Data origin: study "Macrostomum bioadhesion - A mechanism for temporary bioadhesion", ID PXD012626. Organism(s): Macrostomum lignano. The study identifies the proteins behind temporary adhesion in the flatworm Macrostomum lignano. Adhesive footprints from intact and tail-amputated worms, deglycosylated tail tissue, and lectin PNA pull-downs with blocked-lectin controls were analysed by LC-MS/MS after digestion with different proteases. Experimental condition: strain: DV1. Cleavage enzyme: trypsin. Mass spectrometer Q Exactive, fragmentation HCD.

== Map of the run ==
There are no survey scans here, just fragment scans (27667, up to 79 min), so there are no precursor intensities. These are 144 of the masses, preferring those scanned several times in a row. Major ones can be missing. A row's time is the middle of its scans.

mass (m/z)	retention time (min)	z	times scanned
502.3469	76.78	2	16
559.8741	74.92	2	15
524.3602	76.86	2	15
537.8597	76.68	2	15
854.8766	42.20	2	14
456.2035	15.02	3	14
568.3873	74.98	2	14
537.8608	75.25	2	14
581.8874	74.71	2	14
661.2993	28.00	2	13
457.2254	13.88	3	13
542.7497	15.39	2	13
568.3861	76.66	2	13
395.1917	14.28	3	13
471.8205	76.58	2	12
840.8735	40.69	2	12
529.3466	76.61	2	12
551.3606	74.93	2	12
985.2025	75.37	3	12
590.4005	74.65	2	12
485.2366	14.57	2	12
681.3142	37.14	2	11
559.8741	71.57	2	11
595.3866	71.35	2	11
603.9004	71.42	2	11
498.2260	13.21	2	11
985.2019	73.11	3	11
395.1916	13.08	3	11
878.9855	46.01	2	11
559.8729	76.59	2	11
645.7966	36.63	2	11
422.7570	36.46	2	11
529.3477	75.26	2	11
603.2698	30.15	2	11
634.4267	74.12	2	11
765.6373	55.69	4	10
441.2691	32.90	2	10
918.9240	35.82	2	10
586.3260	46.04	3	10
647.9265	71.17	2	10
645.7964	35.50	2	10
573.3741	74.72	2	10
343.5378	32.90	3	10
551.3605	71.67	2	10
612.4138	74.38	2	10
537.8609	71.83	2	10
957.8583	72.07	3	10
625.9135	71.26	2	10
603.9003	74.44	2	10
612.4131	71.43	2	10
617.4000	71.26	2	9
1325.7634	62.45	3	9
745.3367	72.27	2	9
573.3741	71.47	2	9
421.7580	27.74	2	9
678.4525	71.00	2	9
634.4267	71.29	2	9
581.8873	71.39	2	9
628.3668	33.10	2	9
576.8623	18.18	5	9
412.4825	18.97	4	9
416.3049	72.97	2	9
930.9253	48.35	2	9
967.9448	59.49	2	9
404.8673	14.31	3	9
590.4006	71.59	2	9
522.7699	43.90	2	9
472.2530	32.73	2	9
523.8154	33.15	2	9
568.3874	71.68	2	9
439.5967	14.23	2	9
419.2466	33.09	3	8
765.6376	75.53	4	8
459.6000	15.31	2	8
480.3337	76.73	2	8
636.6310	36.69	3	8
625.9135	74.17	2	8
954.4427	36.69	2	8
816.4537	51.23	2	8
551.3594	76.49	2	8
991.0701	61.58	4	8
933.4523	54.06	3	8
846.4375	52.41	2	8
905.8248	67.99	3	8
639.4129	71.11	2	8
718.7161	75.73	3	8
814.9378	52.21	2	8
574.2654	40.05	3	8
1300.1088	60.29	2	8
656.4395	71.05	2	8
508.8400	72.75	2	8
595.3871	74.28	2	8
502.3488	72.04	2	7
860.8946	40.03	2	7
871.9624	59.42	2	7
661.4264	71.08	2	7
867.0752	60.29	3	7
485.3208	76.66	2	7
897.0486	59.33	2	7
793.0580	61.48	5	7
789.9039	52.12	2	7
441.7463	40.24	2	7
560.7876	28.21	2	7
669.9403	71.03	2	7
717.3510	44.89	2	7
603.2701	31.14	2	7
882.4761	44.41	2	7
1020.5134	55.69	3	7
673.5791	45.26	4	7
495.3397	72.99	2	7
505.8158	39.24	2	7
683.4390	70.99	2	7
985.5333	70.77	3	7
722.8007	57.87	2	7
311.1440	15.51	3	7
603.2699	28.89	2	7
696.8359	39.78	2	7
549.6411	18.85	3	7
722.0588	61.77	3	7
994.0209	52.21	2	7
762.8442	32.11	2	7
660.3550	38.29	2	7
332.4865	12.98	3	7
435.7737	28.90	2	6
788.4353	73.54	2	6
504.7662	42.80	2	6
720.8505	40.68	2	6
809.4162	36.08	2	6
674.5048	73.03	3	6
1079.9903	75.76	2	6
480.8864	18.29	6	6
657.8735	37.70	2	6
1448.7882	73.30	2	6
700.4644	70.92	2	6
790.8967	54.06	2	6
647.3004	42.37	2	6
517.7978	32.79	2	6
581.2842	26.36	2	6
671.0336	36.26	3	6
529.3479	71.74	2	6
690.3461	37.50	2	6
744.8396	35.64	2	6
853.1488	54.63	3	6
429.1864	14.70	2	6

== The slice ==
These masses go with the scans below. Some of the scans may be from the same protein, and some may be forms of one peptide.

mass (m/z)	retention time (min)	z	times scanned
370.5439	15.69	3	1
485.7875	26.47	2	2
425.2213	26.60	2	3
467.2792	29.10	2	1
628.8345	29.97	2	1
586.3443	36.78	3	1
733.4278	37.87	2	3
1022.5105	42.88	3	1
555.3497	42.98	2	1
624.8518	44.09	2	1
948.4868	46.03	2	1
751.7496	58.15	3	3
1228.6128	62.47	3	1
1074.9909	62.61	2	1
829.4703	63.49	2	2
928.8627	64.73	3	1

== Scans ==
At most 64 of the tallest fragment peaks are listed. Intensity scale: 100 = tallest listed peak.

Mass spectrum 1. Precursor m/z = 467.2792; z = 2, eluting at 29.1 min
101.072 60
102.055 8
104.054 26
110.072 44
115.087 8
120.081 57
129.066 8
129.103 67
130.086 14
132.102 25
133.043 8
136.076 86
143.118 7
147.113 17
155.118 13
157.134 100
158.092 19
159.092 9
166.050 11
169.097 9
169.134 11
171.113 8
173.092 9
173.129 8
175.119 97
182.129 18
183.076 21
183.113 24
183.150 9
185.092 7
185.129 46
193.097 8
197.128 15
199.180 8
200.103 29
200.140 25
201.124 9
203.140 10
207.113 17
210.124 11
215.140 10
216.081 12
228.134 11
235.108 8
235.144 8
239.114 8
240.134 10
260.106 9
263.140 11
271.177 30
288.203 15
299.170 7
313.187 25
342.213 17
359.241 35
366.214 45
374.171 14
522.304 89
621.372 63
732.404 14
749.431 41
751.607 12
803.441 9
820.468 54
Best hit: IAQVYAIR 99%
From: Small ribosomal subunit protein uS9 (BOX15_Mlig004052g1, A0A267DZ37)
Identified fragments:
* 175.12 = y1 +R
* 288.20 = y2 +I
* 359.24 = y3 +A
* 522.30 = y4 +Y
* 621.37 = y5 +V
* 749.43 = y6 +Q
* 820.47 = y7 +A
* 185.13 = b2 +IA
* 313.19 = b3 +Q
* 158.09 = y1-NH3
* 271.18 = y2-NH3
* 342.21 = y3-NH3
* 732.40 = y6-NH3
* 803.44 = y7-NH3
* 157.13 = a2
* 200.10 = int AQ
* 200.14 = int QV-CO
* 207.11 = int YA-CO
* 228.13 = int QV
* 235.11 = int YA
* 235.14 = int VY-CO
* 263.14 = int VY
* 299.17 = int AQV
* 101.07 = imm. Q
* 136.08 = imm. Y

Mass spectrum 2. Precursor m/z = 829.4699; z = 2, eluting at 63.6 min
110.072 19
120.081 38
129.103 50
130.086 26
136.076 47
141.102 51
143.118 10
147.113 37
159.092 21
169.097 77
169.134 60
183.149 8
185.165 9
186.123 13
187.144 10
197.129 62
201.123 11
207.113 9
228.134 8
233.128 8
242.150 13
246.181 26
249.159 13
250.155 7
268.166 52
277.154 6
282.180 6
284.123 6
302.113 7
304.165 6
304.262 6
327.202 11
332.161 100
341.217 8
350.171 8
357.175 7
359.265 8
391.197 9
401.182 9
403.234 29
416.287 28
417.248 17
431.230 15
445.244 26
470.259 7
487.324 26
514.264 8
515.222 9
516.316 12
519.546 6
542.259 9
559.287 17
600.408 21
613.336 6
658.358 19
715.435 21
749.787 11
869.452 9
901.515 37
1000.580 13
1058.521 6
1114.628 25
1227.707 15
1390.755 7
Best hit: VPAYLNVWDIAGLVK 99%
From: Obg-like ATPase 1 (BOX15_Mlig025502g5, A0A267H8F1)
Identified fragments:
* 147.11 = y1 +K
* 246.18 = y2 +V
* 359.27 = y3 +L
* 416.29 = y4 +G
* 487.32 = y5 +A
* 600.41 = y6 +I
* 715.44 = y7 +D
* 901.52 = y8 +W
* 1000.58 = y9 +V
* 1114.63 = y10 +N
* 1227.71 = y11 +L
* 197.13 = b2 +VP
* 268.17 = b3 +A
* 431.23 = b4 +Y
* 658.36 = b6 +LN
* 129.10 = y1-H2O
* 130.09 = y1-NH3
* 250.16 = b3-H2O
* 169.13 = a2
* 403.23 = a4
* 141.10 = int PA-CO
* 169.10 = int PA
* 228.13 = int LN
* 242.15 = int IAG
* 249.16 = int YL-CO
* 277.15 = int YL
* 302.11 = int WD
* 327.20 = int LNV
* 332.16 = int PAY
* 341.22 = int AGLV
* 357.18 = int DIAG
* 391.20 = int YLN
* 401.18 = int VWD
* 445.24 = int PAYL
* 514.26 = int VWDI
* 515.22 = int NVWD
* 559.29 = int PAYLN
* 136.08 = imm. Y
* 159.09 = imm. W

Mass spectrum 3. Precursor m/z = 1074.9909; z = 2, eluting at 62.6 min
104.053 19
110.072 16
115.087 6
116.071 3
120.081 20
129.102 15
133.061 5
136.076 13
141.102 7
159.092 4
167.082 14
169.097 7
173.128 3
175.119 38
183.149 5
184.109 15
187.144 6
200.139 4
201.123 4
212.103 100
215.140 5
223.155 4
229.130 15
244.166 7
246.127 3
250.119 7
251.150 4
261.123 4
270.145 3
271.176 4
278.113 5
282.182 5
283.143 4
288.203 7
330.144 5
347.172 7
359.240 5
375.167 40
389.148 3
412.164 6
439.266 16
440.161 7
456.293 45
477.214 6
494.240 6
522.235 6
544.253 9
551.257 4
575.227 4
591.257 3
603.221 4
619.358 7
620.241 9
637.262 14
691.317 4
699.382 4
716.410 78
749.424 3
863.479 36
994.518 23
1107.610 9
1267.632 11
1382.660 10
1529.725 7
Best hit: GGMPNYFDC(cam)LMFPYPAIR 99%
From: Cytochrome c oxidase subunit 4 (A0A1I8JKZ7)
Identified fragments:
* 175.12 = y1 +R
* 288.20 = y2 +I
* 359.24 = y3 +A
* 456.29 = y4 +P
* 619.36 = y5 +Y
* 716.41 = y6 +P
* 863.48 = y7 +F
* 994.52 = y8 +M
* 1107.61 = y9 +L
* 1267.63 = y10 +C(cam)
* 1382.66 = y11 +D
* 1529.73 = y12 +F
* 271.18 = y2-NH3
* 439.27 = y4-NH3
* 699.38 = y6-NH3
* 440.16 = b5-NH3
* 603.22 = b6-NH3
* 141.10 = int PA-CO
* 169.10 = int PA
* 184.11 = int PN-CO
* 212.10 = int PN
* 250.12 = int NY-CO
* 261.12 = int PY
* 278.11 = int NY
* 282.18 = int PAI
* 375.17 = int PNY
* 389.15 = int DC(cam)L
* 522.24 = int PNYF
* 637.26 = int PNYFD
* 104.05 = imm. M
* 120.08 = imm. F
* 136.08 = imm. Y

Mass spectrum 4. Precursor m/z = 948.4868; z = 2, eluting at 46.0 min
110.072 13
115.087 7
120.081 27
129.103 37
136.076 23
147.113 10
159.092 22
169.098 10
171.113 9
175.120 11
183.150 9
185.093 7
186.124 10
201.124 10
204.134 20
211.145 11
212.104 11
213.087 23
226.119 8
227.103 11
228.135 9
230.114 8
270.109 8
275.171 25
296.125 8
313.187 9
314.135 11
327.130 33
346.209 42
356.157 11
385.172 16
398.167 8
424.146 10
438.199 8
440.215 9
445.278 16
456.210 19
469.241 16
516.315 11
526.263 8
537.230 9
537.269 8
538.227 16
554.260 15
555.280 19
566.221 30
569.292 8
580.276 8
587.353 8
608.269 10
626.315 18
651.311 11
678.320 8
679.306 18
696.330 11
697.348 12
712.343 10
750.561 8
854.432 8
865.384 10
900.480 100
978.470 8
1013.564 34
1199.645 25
Best hit: AAGGPDNLWLPSEAAVAAGK via the M+1 peak 99%
From: Class II aldolase/adducin N-terminal domain-containing protein (BOX15_Mlig033566g2, A0A267EC26)
Identified fragments:
* 147.11 = y1 +K
* 204.13 = y2 +G
* 275.17 = y3 +A
* 346.21 = y4 +A
* 445.28 = y5 +V
* 516.32 = y6 +A
* 587.35 = y7 +A
* 900.48 = y10 +PSE
* 1013.56 = y11 +L
* 1199.65 = y12 +W
* 696.33 = b8
* 129.10 = y1-H2O
* 186.12 = y2-H2O
* 566.22 = b7-NH3
* 678.32 = b8-H2O
* 679.31 = b8-NH3
* 865.38 = b9-NH3
* 978.47 = b10-NH3
* 115.09 = a2
* 171.11 = int AV
* 183.15 = int LP-CO
* 185.09 = int PS
* 211.15 = int LP
* 212.10 = int GGP
* 213.09 = int PD
* 228.14 = int NL
* 270.11 = int GPD
* 296.13 = int PSE-H2O
* 313.19 = int AAVA
* 314.14 = int PSE
* 327.13 = int PDN
* 385.17 = int PSEA
* 440.22 = int PDNL
* 456.21 = int PSEAA
* 555.28 = int PSEAAV
* 159.09 = imm. W

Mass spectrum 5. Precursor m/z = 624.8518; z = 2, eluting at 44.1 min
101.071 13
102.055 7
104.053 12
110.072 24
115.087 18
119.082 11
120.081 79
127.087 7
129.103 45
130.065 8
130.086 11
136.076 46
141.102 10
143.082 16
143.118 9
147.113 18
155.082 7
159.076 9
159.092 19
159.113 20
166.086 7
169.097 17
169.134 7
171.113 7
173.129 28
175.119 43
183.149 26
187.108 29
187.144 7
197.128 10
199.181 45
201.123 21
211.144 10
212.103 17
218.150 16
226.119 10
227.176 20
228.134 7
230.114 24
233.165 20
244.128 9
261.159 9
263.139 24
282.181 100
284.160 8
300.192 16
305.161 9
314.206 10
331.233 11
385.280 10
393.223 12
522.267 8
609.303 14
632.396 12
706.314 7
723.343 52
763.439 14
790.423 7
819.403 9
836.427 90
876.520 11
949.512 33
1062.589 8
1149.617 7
Best hit: VSLILNSEAFR 99%
From: Class II aldolase/adducin N-terminal domain-containing protein (BOX15_Mlig033566g2, A0A267EC26)
Identified fragments:
* 175.12 = y1 +R
* 393.22 = y3 +AF
* 522.27 = y4 +E
* 609.30 = y5 +S
* 723.34 = y6 +N
* 836.43 = y7 +L
* 949.51 = y8 +I
* 1062.59 = y9 +L
* 1149.62 = y10 +S
* 187.11 = b2 +VS
* 300.19 = b3 +L
* 305.16 = y2-NH3
* 706.31 = y6-NH3
* 819.40 = y7-NH3
* 169.10 = b2-H2O
* 282.18 = b3-H2O
* 159.11 = a2
* 173.13 = int SL-CO
* 199.18 = int LI-CO
* 201.12 = int SL
* 227.18 = int LI
* 228.13 = int LN
* 314.21 = int SLI
* 102.06 = imm. E
* 120.08 = imm. F

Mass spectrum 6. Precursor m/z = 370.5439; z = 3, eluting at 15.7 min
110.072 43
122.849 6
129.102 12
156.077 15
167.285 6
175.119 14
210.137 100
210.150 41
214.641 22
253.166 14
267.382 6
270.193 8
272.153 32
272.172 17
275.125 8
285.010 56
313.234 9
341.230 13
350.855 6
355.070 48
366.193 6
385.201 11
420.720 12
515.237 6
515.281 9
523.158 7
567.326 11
Best hit: LRAPEDRPR 99%
From: Class II aldolase/adducin N-terminal domain-containing protein (BOX15_Mlig033566g2, A0A267EC26)
Identified fragments:
* 175.12 = y1 +R
* 272.17 = y2 +P
* 214.64 = y3²⁺ +R
* 272.15 = y4²⁺ +D
* 385.20 = y6²⁺ +PE
* 420.72 = y7²⁺ +A
* 270.19 = b2 +LR
* 341.23 = b3 +A
* 567.33 = b5 +PE
* 253.17 = b2-NH3
* 313.23 = a3

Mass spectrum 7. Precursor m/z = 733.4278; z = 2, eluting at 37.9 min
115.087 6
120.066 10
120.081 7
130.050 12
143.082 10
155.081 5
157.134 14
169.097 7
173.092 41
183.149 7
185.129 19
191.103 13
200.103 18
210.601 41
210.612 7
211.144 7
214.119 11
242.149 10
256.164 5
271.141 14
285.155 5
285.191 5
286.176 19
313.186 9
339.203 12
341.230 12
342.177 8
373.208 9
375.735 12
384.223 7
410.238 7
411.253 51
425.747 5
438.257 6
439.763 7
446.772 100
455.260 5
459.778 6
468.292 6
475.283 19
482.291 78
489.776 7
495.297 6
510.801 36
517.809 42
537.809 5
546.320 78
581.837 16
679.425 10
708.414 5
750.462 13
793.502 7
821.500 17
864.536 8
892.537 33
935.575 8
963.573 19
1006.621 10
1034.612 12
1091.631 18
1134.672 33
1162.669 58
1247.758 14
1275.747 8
Best hit: LARPLQAAAAAGALAT 99%
From: D-3-phosphoglycerate dehydrogenase (BOX15_Mlig017968g3, A0A267G0J3)
Identified fragments:
* 120.07 = y1 +T
* 191.10 = y2 +A
* 185.13 = b2 +LA
* 341.23 = b3 +R
* 679.43 = b6 +PLQ
* 750.46 = b7 +A
* 821.50 = b8 +A
* 411.25 = b8²⁺
* 892.54 = b9 +A
* 446.77 = b9²⁺
* 963.57 = b10 +A
* 482.29 = b10²⁺
* 1034.61 = b11 +A
* 517.81 = b11²⁺
* 1091.63 = b12 +G
* 546.32 = b12²⁺
* 1162.67 = b13 +A
* 581.84 = b13²⁺
* 1275.75 = b14 +L
* 173.09 = y2-H2O
* 286.18 = y3-H2O
* 438.26 = b9-NH3²⁺
* 537.81 = b12-NH3²⁺
* 157.13 = a2
* 793.50 = a8
* 864.54 = a9
* 935.58 = a10
* 1006.62 = a11
* 1134.67 = a13
* 1247.76 = a14
* 115.09 = int AA-CO
* 143.08 = int AA
* 183.15 = int PL-CO
* 200.10 = int QA
* 211.14 = int PL
* 214.12 = int AAA
* 242.15 = int LQ
* 256.16 = int ALA
* 271.14 = int QAA
* 285.16 = int AAAA
* 313.19 = int LQA
* 339.20 = int PLQ
* 342.18 = int QAAA
* 384.22 = int LQAA
* 410.24 = int PLQA

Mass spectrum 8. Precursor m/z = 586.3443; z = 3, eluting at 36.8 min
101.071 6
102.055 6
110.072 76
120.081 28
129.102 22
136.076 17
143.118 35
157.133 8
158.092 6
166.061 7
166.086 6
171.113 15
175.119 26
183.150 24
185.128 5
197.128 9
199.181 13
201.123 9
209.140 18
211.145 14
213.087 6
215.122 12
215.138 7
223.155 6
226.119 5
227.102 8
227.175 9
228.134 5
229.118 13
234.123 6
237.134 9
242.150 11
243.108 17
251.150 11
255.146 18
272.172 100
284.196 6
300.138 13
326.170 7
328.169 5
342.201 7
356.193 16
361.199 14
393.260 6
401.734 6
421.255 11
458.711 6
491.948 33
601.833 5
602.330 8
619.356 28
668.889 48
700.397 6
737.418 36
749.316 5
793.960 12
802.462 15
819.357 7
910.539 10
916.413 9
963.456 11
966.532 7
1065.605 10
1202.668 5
Best hit: GLIHVNGRPLSLVEPR 99%
From: a variant or close relative of Small ribosomal subunit protein uS9 (BOX15_Mlig004052g1, A0A267DZ37)
Identified fragments:
* 175.12 = y1 +R
* 272.17 = y2 +P
* 700.40 = y6
* 910.54 = y8 +PL
* 619.36 = y11²⁺ +NGR
* 668.89 = y12²⁺ +V
* 737.42 = y13²⁺ +H
* 491.95 = y13³⁺
* 793.96 = y14²⁺ +I
* 171.11 = b2 +GL
* 284.20 = b3 +I
* 421.26 = b4 +H
* 158.09 = y1-NH3
* 255.15 = y2-NH3
* 143.12 = a2
* 393.26 = a4
* 183.15 = int PL-CO
* 199.18 = int LI-CO
* 201.12 = int LS
* 209.14 = int HV-CO
* 211.15 = int PL
* 223.16 = int IH-CO
* 227.10 = int EP
* 227.18 = int LI
* 229.12 = int VE
* 237.13 = int HV
* 251.15 = int IH
* 326.17 = int VEP
* 342.20 = int LVE
* 102.06 = imm. E
* 110.07 = imm. H

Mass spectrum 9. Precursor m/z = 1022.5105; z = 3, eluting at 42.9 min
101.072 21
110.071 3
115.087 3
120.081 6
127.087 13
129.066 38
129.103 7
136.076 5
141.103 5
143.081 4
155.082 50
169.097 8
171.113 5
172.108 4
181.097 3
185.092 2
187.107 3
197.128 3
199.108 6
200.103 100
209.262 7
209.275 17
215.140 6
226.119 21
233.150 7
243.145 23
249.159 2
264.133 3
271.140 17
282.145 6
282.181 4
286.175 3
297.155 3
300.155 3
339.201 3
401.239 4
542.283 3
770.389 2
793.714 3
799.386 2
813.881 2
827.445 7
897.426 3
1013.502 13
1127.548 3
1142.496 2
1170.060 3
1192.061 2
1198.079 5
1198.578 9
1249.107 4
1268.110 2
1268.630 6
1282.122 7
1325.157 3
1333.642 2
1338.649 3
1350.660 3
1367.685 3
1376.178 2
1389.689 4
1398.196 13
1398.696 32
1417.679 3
Best hit: GAAAPTTLEIDC(cam)PDRRPGWSVGGVGSGPALT 90%
From: D-3-phosphoglycerate dehydrogenase (BOX15_Mlig017968g3, A0A267G0J3)
Identified fragments:
* 233.15 = y2 +LT
* 401.24 = y4 +PA
* 827.45 = y17²⁺
* 1013.50 = y20²⁺ +C(cam)PD
* 1127.55 = y22²⁺ +ID
* 1398.20 = y27²⁺
* 129.07 = b2 +GA
* 200.10 = b3 +A
* 271.14 = b4 +A
* 215.14 = y2-H2O
* 286.18 = y3-H2O
* 1389.69 = y27-NH3²⁺
* 101.07 = a2
* 172.11 = a3
* 243.15 = a4
* 115.09 = int AA-CO
* 127.09 = int PG-CO
* 141.10 = int AP-CO
* 143.08 = int AA
* 155.08 = int PG
* 169.10 = int AP
* 171.11 = int PT-CO
* 181.10 = int PT-H2O
* 187.11 = int SV
* 199.11 = int PT
* 226.12 = int GPA
* 282.15 = int PTT-H2O
* 282.18 = int PAL
* 300.16 = int PTT
* 339.20 = int GPAL
* 542.28 = int PTTLE
* 1398.70 = y27²⁺ 13C

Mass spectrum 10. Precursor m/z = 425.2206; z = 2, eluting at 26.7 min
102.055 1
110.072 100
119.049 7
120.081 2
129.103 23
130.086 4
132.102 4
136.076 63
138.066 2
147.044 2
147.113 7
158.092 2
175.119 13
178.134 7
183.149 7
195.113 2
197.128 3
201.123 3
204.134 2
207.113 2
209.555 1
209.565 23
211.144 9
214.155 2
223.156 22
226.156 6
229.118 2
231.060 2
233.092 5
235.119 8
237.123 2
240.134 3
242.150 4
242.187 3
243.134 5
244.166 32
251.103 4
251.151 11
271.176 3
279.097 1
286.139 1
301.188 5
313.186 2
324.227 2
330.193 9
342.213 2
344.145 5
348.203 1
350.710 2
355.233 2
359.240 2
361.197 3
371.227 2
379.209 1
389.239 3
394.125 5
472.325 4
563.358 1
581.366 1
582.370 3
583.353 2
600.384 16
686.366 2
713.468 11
Best hit: no confident match

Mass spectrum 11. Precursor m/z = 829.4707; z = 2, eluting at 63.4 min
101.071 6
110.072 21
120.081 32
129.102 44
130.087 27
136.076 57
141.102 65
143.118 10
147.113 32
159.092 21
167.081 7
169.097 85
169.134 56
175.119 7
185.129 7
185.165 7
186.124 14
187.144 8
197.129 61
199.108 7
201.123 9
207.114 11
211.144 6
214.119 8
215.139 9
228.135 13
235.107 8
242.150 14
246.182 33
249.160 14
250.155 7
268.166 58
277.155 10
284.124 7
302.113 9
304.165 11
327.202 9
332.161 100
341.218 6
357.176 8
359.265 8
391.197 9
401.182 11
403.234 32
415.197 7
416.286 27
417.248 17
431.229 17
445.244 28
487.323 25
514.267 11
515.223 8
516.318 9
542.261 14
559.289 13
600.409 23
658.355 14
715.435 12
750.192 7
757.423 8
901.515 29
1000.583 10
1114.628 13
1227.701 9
The same precursor as scan 2 and at about the same time. The peaks in common include scan 2's y4, y5, y6, y7, y8, y9, y10 and y11.
Best hit: VPAYLNVWDIAGLVK 99%
From: Obg-like ATPase 1 (BOX15_Mlig025502g5, A0A267H8F1)
Identified fragments:
* 147.11 = y1 +K
* 246.18 = y2 +V
* 359.27 = y3 +L
* 416.29 = y4 +G
* 487.32 = y5 +A
* 600.41 = y6 +I
* 715.44 = y7 +D
* 901.52 = y8 +W
* 1000.58 = y9 +V
* 1114.63 = y10 +N
* 1227.70 = y11 +L
* 197.13 = b2 +VP
* 268.17 = b3 +A
* 431.23 = b4 +Y
* 658.36 = b6 +LN
* 757.42 = b7 +V
* 129.10 = y1-H2O
* 130.09 = y1-NH3
* 250.16 = b3-H2O
* 169.13 = a2
* 403.23 = a4
* 141.10 = int PA-CO
* 169.10 = int PA
* 185.13 = int IA
* 186.12 = int NV-CO
* 207.11 = int AY-CO
* 214.12 = int NV
* 228.14 = int LN
* 235.11 = int AY
* 242.15 = int IAG
* 249.16 = int YL-CO
* 277.16 = int YL
* 302.11 = int WD
* 327.20 = int LNV
* 332.16 = int PAY
* 341.22 = int AGLV
* 357.18 = int DIAG
* 391.20 = int YLN
* 401.18 = int VWD
* 415.20 = int WDI
* 445.24 = int PAYL
* 514.27 = int VWDI
* 515.22 = int NVWD
* 559.29 = int PAYLN
* 136.08 = imm. Y
* 159.09 = imm. W

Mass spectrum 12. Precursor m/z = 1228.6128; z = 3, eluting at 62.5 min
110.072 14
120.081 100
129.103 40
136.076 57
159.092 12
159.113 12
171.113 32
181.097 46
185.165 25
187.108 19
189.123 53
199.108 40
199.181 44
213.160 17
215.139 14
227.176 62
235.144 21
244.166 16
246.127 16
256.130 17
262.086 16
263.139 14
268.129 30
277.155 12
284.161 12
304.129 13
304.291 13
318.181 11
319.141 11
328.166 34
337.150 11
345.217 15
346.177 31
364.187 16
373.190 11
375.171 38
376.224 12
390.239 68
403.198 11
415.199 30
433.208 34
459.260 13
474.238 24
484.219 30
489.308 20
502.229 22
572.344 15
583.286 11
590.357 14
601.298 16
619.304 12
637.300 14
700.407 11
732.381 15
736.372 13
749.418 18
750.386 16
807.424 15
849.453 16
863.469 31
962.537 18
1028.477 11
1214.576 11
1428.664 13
Best hit: unknown

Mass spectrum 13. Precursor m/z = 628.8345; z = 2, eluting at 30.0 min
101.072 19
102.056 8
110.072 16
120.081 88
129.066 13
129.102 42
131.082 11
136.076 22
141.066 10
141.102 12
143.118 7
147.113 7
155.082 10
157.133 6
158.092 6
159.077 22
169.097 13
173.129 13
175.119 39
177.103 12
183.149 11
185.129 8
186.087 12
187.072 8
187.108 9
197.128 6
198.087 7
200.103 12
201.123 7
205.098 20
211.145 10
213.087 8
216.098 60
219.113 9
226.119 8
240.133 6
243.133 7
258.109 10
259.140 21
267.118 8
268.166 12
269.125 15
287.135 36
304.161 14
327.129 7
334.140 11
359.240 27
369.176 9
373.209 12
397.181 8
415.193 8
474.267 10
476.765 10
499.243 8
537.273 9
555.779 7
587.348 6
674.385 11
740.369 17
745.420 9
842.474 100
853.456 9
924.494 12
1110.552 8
Best hit: TGGAQPASLDALR 99%
From: Class II aldolase/adducin N-terminal domain-containing protein (BOX15_Mlig033566g2, A0A267EC26)
Identified fragments:
* 175.12 = y1 +R
* 359.24 = y3 +AL
* 474.27 = y4 +D
* 587.35 = y5 +L
* 674.39 = y6 +S
* 745.42 = y7 +A
* 842.47 = y8 +P
* 159.08 = b2 +TG
* 216.10 = b3 +G
* 287.14 = b4 +A
* 415.19 = b5 +Q
* 158.09 = y1-NH3
* 476.77 = y9-H2O²⁺
* 141.07 = b2-H2O
* 198.09 = b3-H2O
* 269.13 = b4-H2O
* 397.18 = b5-H2O
* 131.08 = a2
* 259.14 = a4
* 129.07 = int GA
* 141.10 = int PA-CO
* 157.13 = int AL-CO
* 169.10 = int PA
* 173.13 = int SL-CO
* 185.13 = int AL
* 186.09 = int GGA
* 187.07 = int DA
* 200.10 = int AQ
* 201.12 = int SL
* 226.12 = int QP
* 101.07 = imm. Q

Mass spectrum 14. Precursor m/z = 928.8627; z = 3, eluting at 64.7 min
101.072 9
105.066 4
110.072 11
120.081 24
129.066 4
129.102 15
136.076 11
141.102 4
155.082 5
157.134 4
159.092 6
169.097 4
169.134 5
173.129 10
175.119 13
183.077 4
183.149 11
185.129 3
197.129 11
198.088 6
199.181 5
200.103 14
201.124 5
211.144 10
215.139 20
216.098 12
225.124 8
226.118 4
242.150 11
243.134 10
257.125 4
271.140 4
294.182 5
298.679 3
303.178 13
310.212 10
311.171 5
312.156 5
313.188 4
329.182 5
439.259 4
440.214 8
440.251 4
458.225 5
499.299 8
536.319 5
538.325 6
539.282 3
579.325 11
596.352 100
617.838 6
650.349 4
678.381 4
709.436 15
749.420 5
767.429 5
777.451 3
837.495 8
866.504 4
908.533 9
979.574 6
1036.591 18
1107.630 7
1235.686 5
Best hit: ELSQPLVLDGTVALLQAGAAQLPPVQR 99%
From: D-3-phosphoglycerate dehydrogenase (BOX15_Mlig017968g3, A0A267G0J3)
Identified fragments:
* 175.12 = y1 +R
* 303.18 = y2 +Q
* 499.30 = y4 +PV
* 596.35 = y5 +P
* 298.68 = y5²⁺
* 709.44 = y6 +L
* 837.50 = y7 +Q
* 908.53 = y8 +A
* 979.57 = y9 +A
* 1036.59 = y10 +G
* 1107.63 = y11 +A
* 1235.69 = y12 +Q
* 243.13 = b2 +EL
* 458.23 = b4 +SQ
* 767.43 = b7 +PLV
* 579.33 = y5-NH3
* 225.12 = b2-H2O
* 312.16 = b3-H2O
* 440.21 = b4-H2O
* 650.35 = b6-H2O
* 749.42 = b7-H2O
* 215.14 = a2
* 129.07 = int AG
* 157.13 = int AL-CO
* 169.13 = int PV-CO
* 173.13 = int LS-CO
* 183.15 = int PL-CO
* 185.13 = int AL
* 197.13 = int PV
* 198.09 = int SQ-H2O
* 200.10 = int QA
* 201.12 = int LS
* 211.14 = int PL
* 216.10 = int SQ
* 226.12 = int QP
* 242.15 = int LQ
* 257.13 = int QAG
* 271.14 = int AAQ
* 294.18 = int PPV
* 310.21 = int PLV
* 311.17 = int LSQ-H2O
* 313.19 = int LQA
* 329.18 = int LSQ
* 538.33 = int PLVLD
* 101.07 = imm. Q

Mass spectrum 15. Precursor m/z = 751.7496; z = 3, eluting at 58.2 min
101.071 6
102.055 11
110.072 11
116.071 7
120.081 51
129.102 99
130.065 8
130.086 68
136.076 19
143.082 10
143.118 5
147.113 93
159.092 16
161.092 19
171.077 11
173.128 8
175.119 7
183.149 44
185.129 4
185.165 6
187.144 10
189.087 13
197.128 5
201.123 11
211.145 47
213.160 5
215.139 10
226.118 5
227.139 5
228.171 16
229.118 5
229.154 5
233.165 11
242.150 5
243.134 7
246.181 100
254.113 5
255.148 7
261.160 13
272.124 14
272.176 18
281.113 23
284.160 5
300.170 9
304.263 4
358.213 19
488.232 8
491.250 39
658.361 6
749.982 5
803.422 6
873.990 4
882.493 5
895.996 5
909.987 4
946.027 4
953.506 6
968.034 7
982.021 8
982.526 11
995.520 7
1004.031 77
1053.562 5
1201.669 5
Best hit: none found

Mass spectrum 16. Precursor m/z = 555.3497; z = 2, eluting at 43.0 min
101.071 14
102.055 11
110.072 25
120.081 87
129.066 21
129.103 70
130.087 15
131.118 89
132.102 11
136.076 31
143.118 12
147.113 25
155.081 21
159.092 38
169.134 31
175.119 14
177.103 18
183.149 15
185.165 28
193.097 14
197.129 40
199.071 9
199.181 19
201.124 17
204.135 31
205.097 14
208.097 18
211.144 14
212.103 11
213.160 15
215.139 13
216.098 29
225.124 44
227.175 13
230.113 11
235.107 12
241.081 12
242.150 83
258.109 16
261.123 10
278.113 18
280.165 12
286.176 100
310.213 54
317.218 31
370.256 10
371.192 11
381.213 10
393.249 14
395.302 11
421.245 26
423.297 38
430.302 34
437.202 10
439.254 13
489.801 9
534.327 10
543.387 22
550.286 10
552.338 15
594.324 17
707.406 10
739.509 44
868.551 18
Best hit: LQEPVLLLGK 99%
From: a variant or close relative of Small ribosomal subunit protein uS9 (BOX15_Mlig004052g1, A0A267DZ37)
Identified fragments:
* 147.11 = y1 +K
* 204.14 = y2 +G
* 317.22 = y3 +L
* 430.30 = y4 +L
* 543.39 = y5 +L
* 739.51 = y7 +PV
* 370.26 = y7²⁺
* 868.55 = y8 +E
* 242.15 = b2 +LQ
* 371.19 = b3 +E
* 129.10 = y1-H2O
* 130.09 = y1-NH3
* 489.80 = y9-H2O²⁺
* 225.12 = b2-NH3
* 550.29 = b5-NH3
* 310.21 = int PVL
* 423.30 = int PVLL
* 439.25 = int EPVL
* 101.07 = imm. Q
* 102.06 = imm. E

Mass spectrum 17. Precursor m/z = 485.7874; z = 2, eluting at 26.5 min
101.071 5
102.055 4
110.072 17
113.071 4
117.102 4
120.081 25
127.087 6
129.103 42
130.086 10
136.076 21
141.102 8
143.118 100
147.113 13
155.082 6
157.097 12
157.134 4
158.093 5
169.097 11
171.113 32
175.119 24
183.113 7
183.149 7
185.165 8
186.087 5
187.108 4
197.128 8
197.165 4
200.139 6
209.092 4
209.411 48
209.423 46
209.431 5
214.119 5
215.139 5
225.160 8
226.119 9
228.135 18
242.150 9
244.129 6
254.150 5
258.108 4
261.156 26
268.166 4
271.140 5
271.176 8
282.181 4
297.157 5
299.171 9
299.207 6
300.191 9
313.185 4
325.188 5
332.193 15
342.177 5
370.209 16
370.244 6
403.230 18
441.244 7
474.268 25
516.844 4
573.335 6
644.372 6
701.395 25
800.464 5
Best hit: GLVGAVAAANK 99%
From: D-3-phosphoglycerate dehydrogenase (BOX15_Mlig017968g3, A0A267G0J3)
Identified fragments:
* 147.11 = y1 +K
* 261.16 = y2 +N
* 332.19 = y3 +A
* 403.23 = y4 +A
* 474.27 = y5 +A
* 573.34 = y6 +V
* 644.37 = y7 +A
* 701.40 = y8 +G
* 800.46 = y9 +V
* 171.11 = b2 +GL
* 129.10 = y1-H2O
* 130.09 = y1-NH3
* 244.13 = y2-NH3
* 143.12 = a2
* 214.12 = int AAA
* 228.14 = int VGA
* 242.15 = int AVA
* 299.17 = int GAVA
* 313.19 = int AVAA

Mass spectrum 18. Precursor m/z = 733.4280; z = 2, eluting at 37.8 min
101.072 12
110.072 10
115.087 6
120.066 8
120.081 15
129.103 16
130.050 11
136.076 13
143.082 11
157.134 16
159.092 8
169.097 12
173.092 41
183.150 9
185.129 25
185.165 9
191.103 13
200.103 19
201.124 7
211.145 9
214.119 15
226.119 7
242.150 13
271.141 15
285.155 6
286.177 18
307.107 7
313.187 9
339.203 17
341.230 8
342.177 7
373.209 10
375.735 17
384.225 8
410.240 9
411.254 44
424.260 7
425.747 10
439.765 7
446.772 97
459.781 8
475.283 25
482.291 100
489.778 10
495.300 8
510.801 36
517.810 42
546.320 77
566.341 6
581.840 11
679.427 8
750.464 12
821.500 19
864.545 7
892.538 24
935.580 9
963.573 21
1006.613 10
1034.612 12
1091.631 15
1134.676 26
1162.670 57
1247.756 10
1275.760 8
The same precursor as scan 7 and at about the same time. Shared peaks include that scan's b11²⁺, b12, b12²⁺, b13, b13²⁺, b14, y1 and y2.
Best hit: LARPLQAAAAAGALAT 99%
From: D-3-phosphoglycerate dehydrogenase (BOX15_Mlig017968g3, A0A267G0J3)
Identified fragments:
* 120.07 = y1 +T
* 191.10 = y2 +A
* 185.13 = b2 +LA
* 341.23 = b3 +R
* 679.43 = b6 +PLQ
* 750.46 = b7 +A
* 821.50 = b8 +A
* 411.25 = b8²⁺
* 892.54 = b9 +A
* 446.77 = b9²⁺
* 963.57 = b10 +A
* 482.29 = b10²⁺
* 1034.61 = b11 +A
* 517.81 = b11²⁺
* 1091.63 = b12 +G
* 546.32 = b12²⁺
* 1162.67 = b13 +A
* 581.84 = b13²⁺
* 1275.76 = b14 +L
* 173.09 = y2-H2O
* 286.18 = y3-H2O
* 157.13 = a2
* 864.55 = a9
* 935.58 = a10
* 1006.61 = a11
* 1134.68 = a13
* 1247.76 = a14
* 115.09 = int AA-CO
* 143.08 = int AA
* 183.15 = int PL-CO
* 200.10 = int QA
* 211.15 = int PL
* 214.12 = int AAA
* 242.15 = int LQ
* 271.14 = int QAA
* 285.16 = int AAAA
* 313.19 = int LQA
* 339.20 = int PLQ
* 342.18 = int QAAA
* 384.23 = int LQAA
* 410.24 = int PLQA
* 101.07 = imm. Q

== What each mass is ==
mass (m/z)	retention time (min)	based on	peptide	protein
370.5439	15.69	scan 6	LRAPEDRPR	Class II aldolase/adducin N-terminal domain-containing protein (A0A267EC26)
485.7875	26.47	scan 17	GLVGAVAAANK	D-3-phosphoglycerate dehydrogenase (A0A267G0J3)
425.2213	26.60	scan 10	no label	-
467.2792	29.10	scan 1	IAQVYAIR	Small ribosomal subunit protein uS9 (A0A267DZ37)
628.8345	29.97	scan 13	TGGAQPASLDALR	Class II aldolase/adducin N-terminal domain-containing protein (A0A267EC26)
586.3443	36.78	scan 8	GLIHVNGRPLSLVEPR	a variant or close relative of Small ribosomal subunit protein uS9 (A0A267DZ37)
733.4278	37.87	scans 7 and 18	LARPLQAAAAAGALAT	D-3-phosphoglycerate dehydrogenase (A0A267G0J3)
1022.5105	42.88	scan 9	GAAAPTTLEIDC(cam)PDRRPGWSVGGVGSGPALT	D-3-phosphoglycerate dehydrogenase (A0A267G0J3)
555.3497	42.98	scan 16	LQEPVLLLGK	a variant or close relative of Small ribosomal subunit protein uS9 (A0A267DZ37)
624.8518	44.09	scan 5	VSLILNSEAFR	Class II aldolase/adducin N-terminal domain-containing protein (A0A267EC26)
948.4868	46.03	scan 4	AAGGPDNLWLPSEAAVAAGK via the M+1 peak	Class II aldolase/adducin N-terminal domain-containing protein (A0A267EC26)
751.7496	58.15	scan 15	no label	-
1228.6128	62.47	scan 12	no label	-
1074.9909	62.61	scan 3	GGMPNYFDC(cam)LMFPYPAIR	Cytochrome c oxidase subunit 4 (A0A1I8JKZ7)
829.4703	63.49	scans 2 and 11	VPAYLNVWDIAGLVK	Obg-like ATPase 1 (A0A267H8F1)
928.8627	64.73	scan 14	ELSQPLVLDGTVALLQAGAAQLPPVQR	D-3-phosphoglycerate dehydrogenase (A0A267G0J3)

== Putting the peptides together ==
- Scans 1, 8 and 16: 3 peptides of Small ribosomal subunit protein uS9 (BOX15_Mlig004052g1, A0A267DZ37) or of its close relatives.
- Scans 4, 5, 6 and 13: 4 peptides of Class II aldolase/adducin N-terminal domain-containing protein (BOX15_Mlig033566g2, A0A267EC26). These scans cover residues 94-104, 117-129, 361-380 and 421-429 of its 504 residues.
- Scans 7, 9, 14, 17 and 18: 4 peptides of D-3-phosphoglycerate dehydrogenase (BOX15_Mlig017968g3, A0A267G0J3). These scans cover residues 463-478, 484-494, 512-542 and 548-574 of its 607 residues.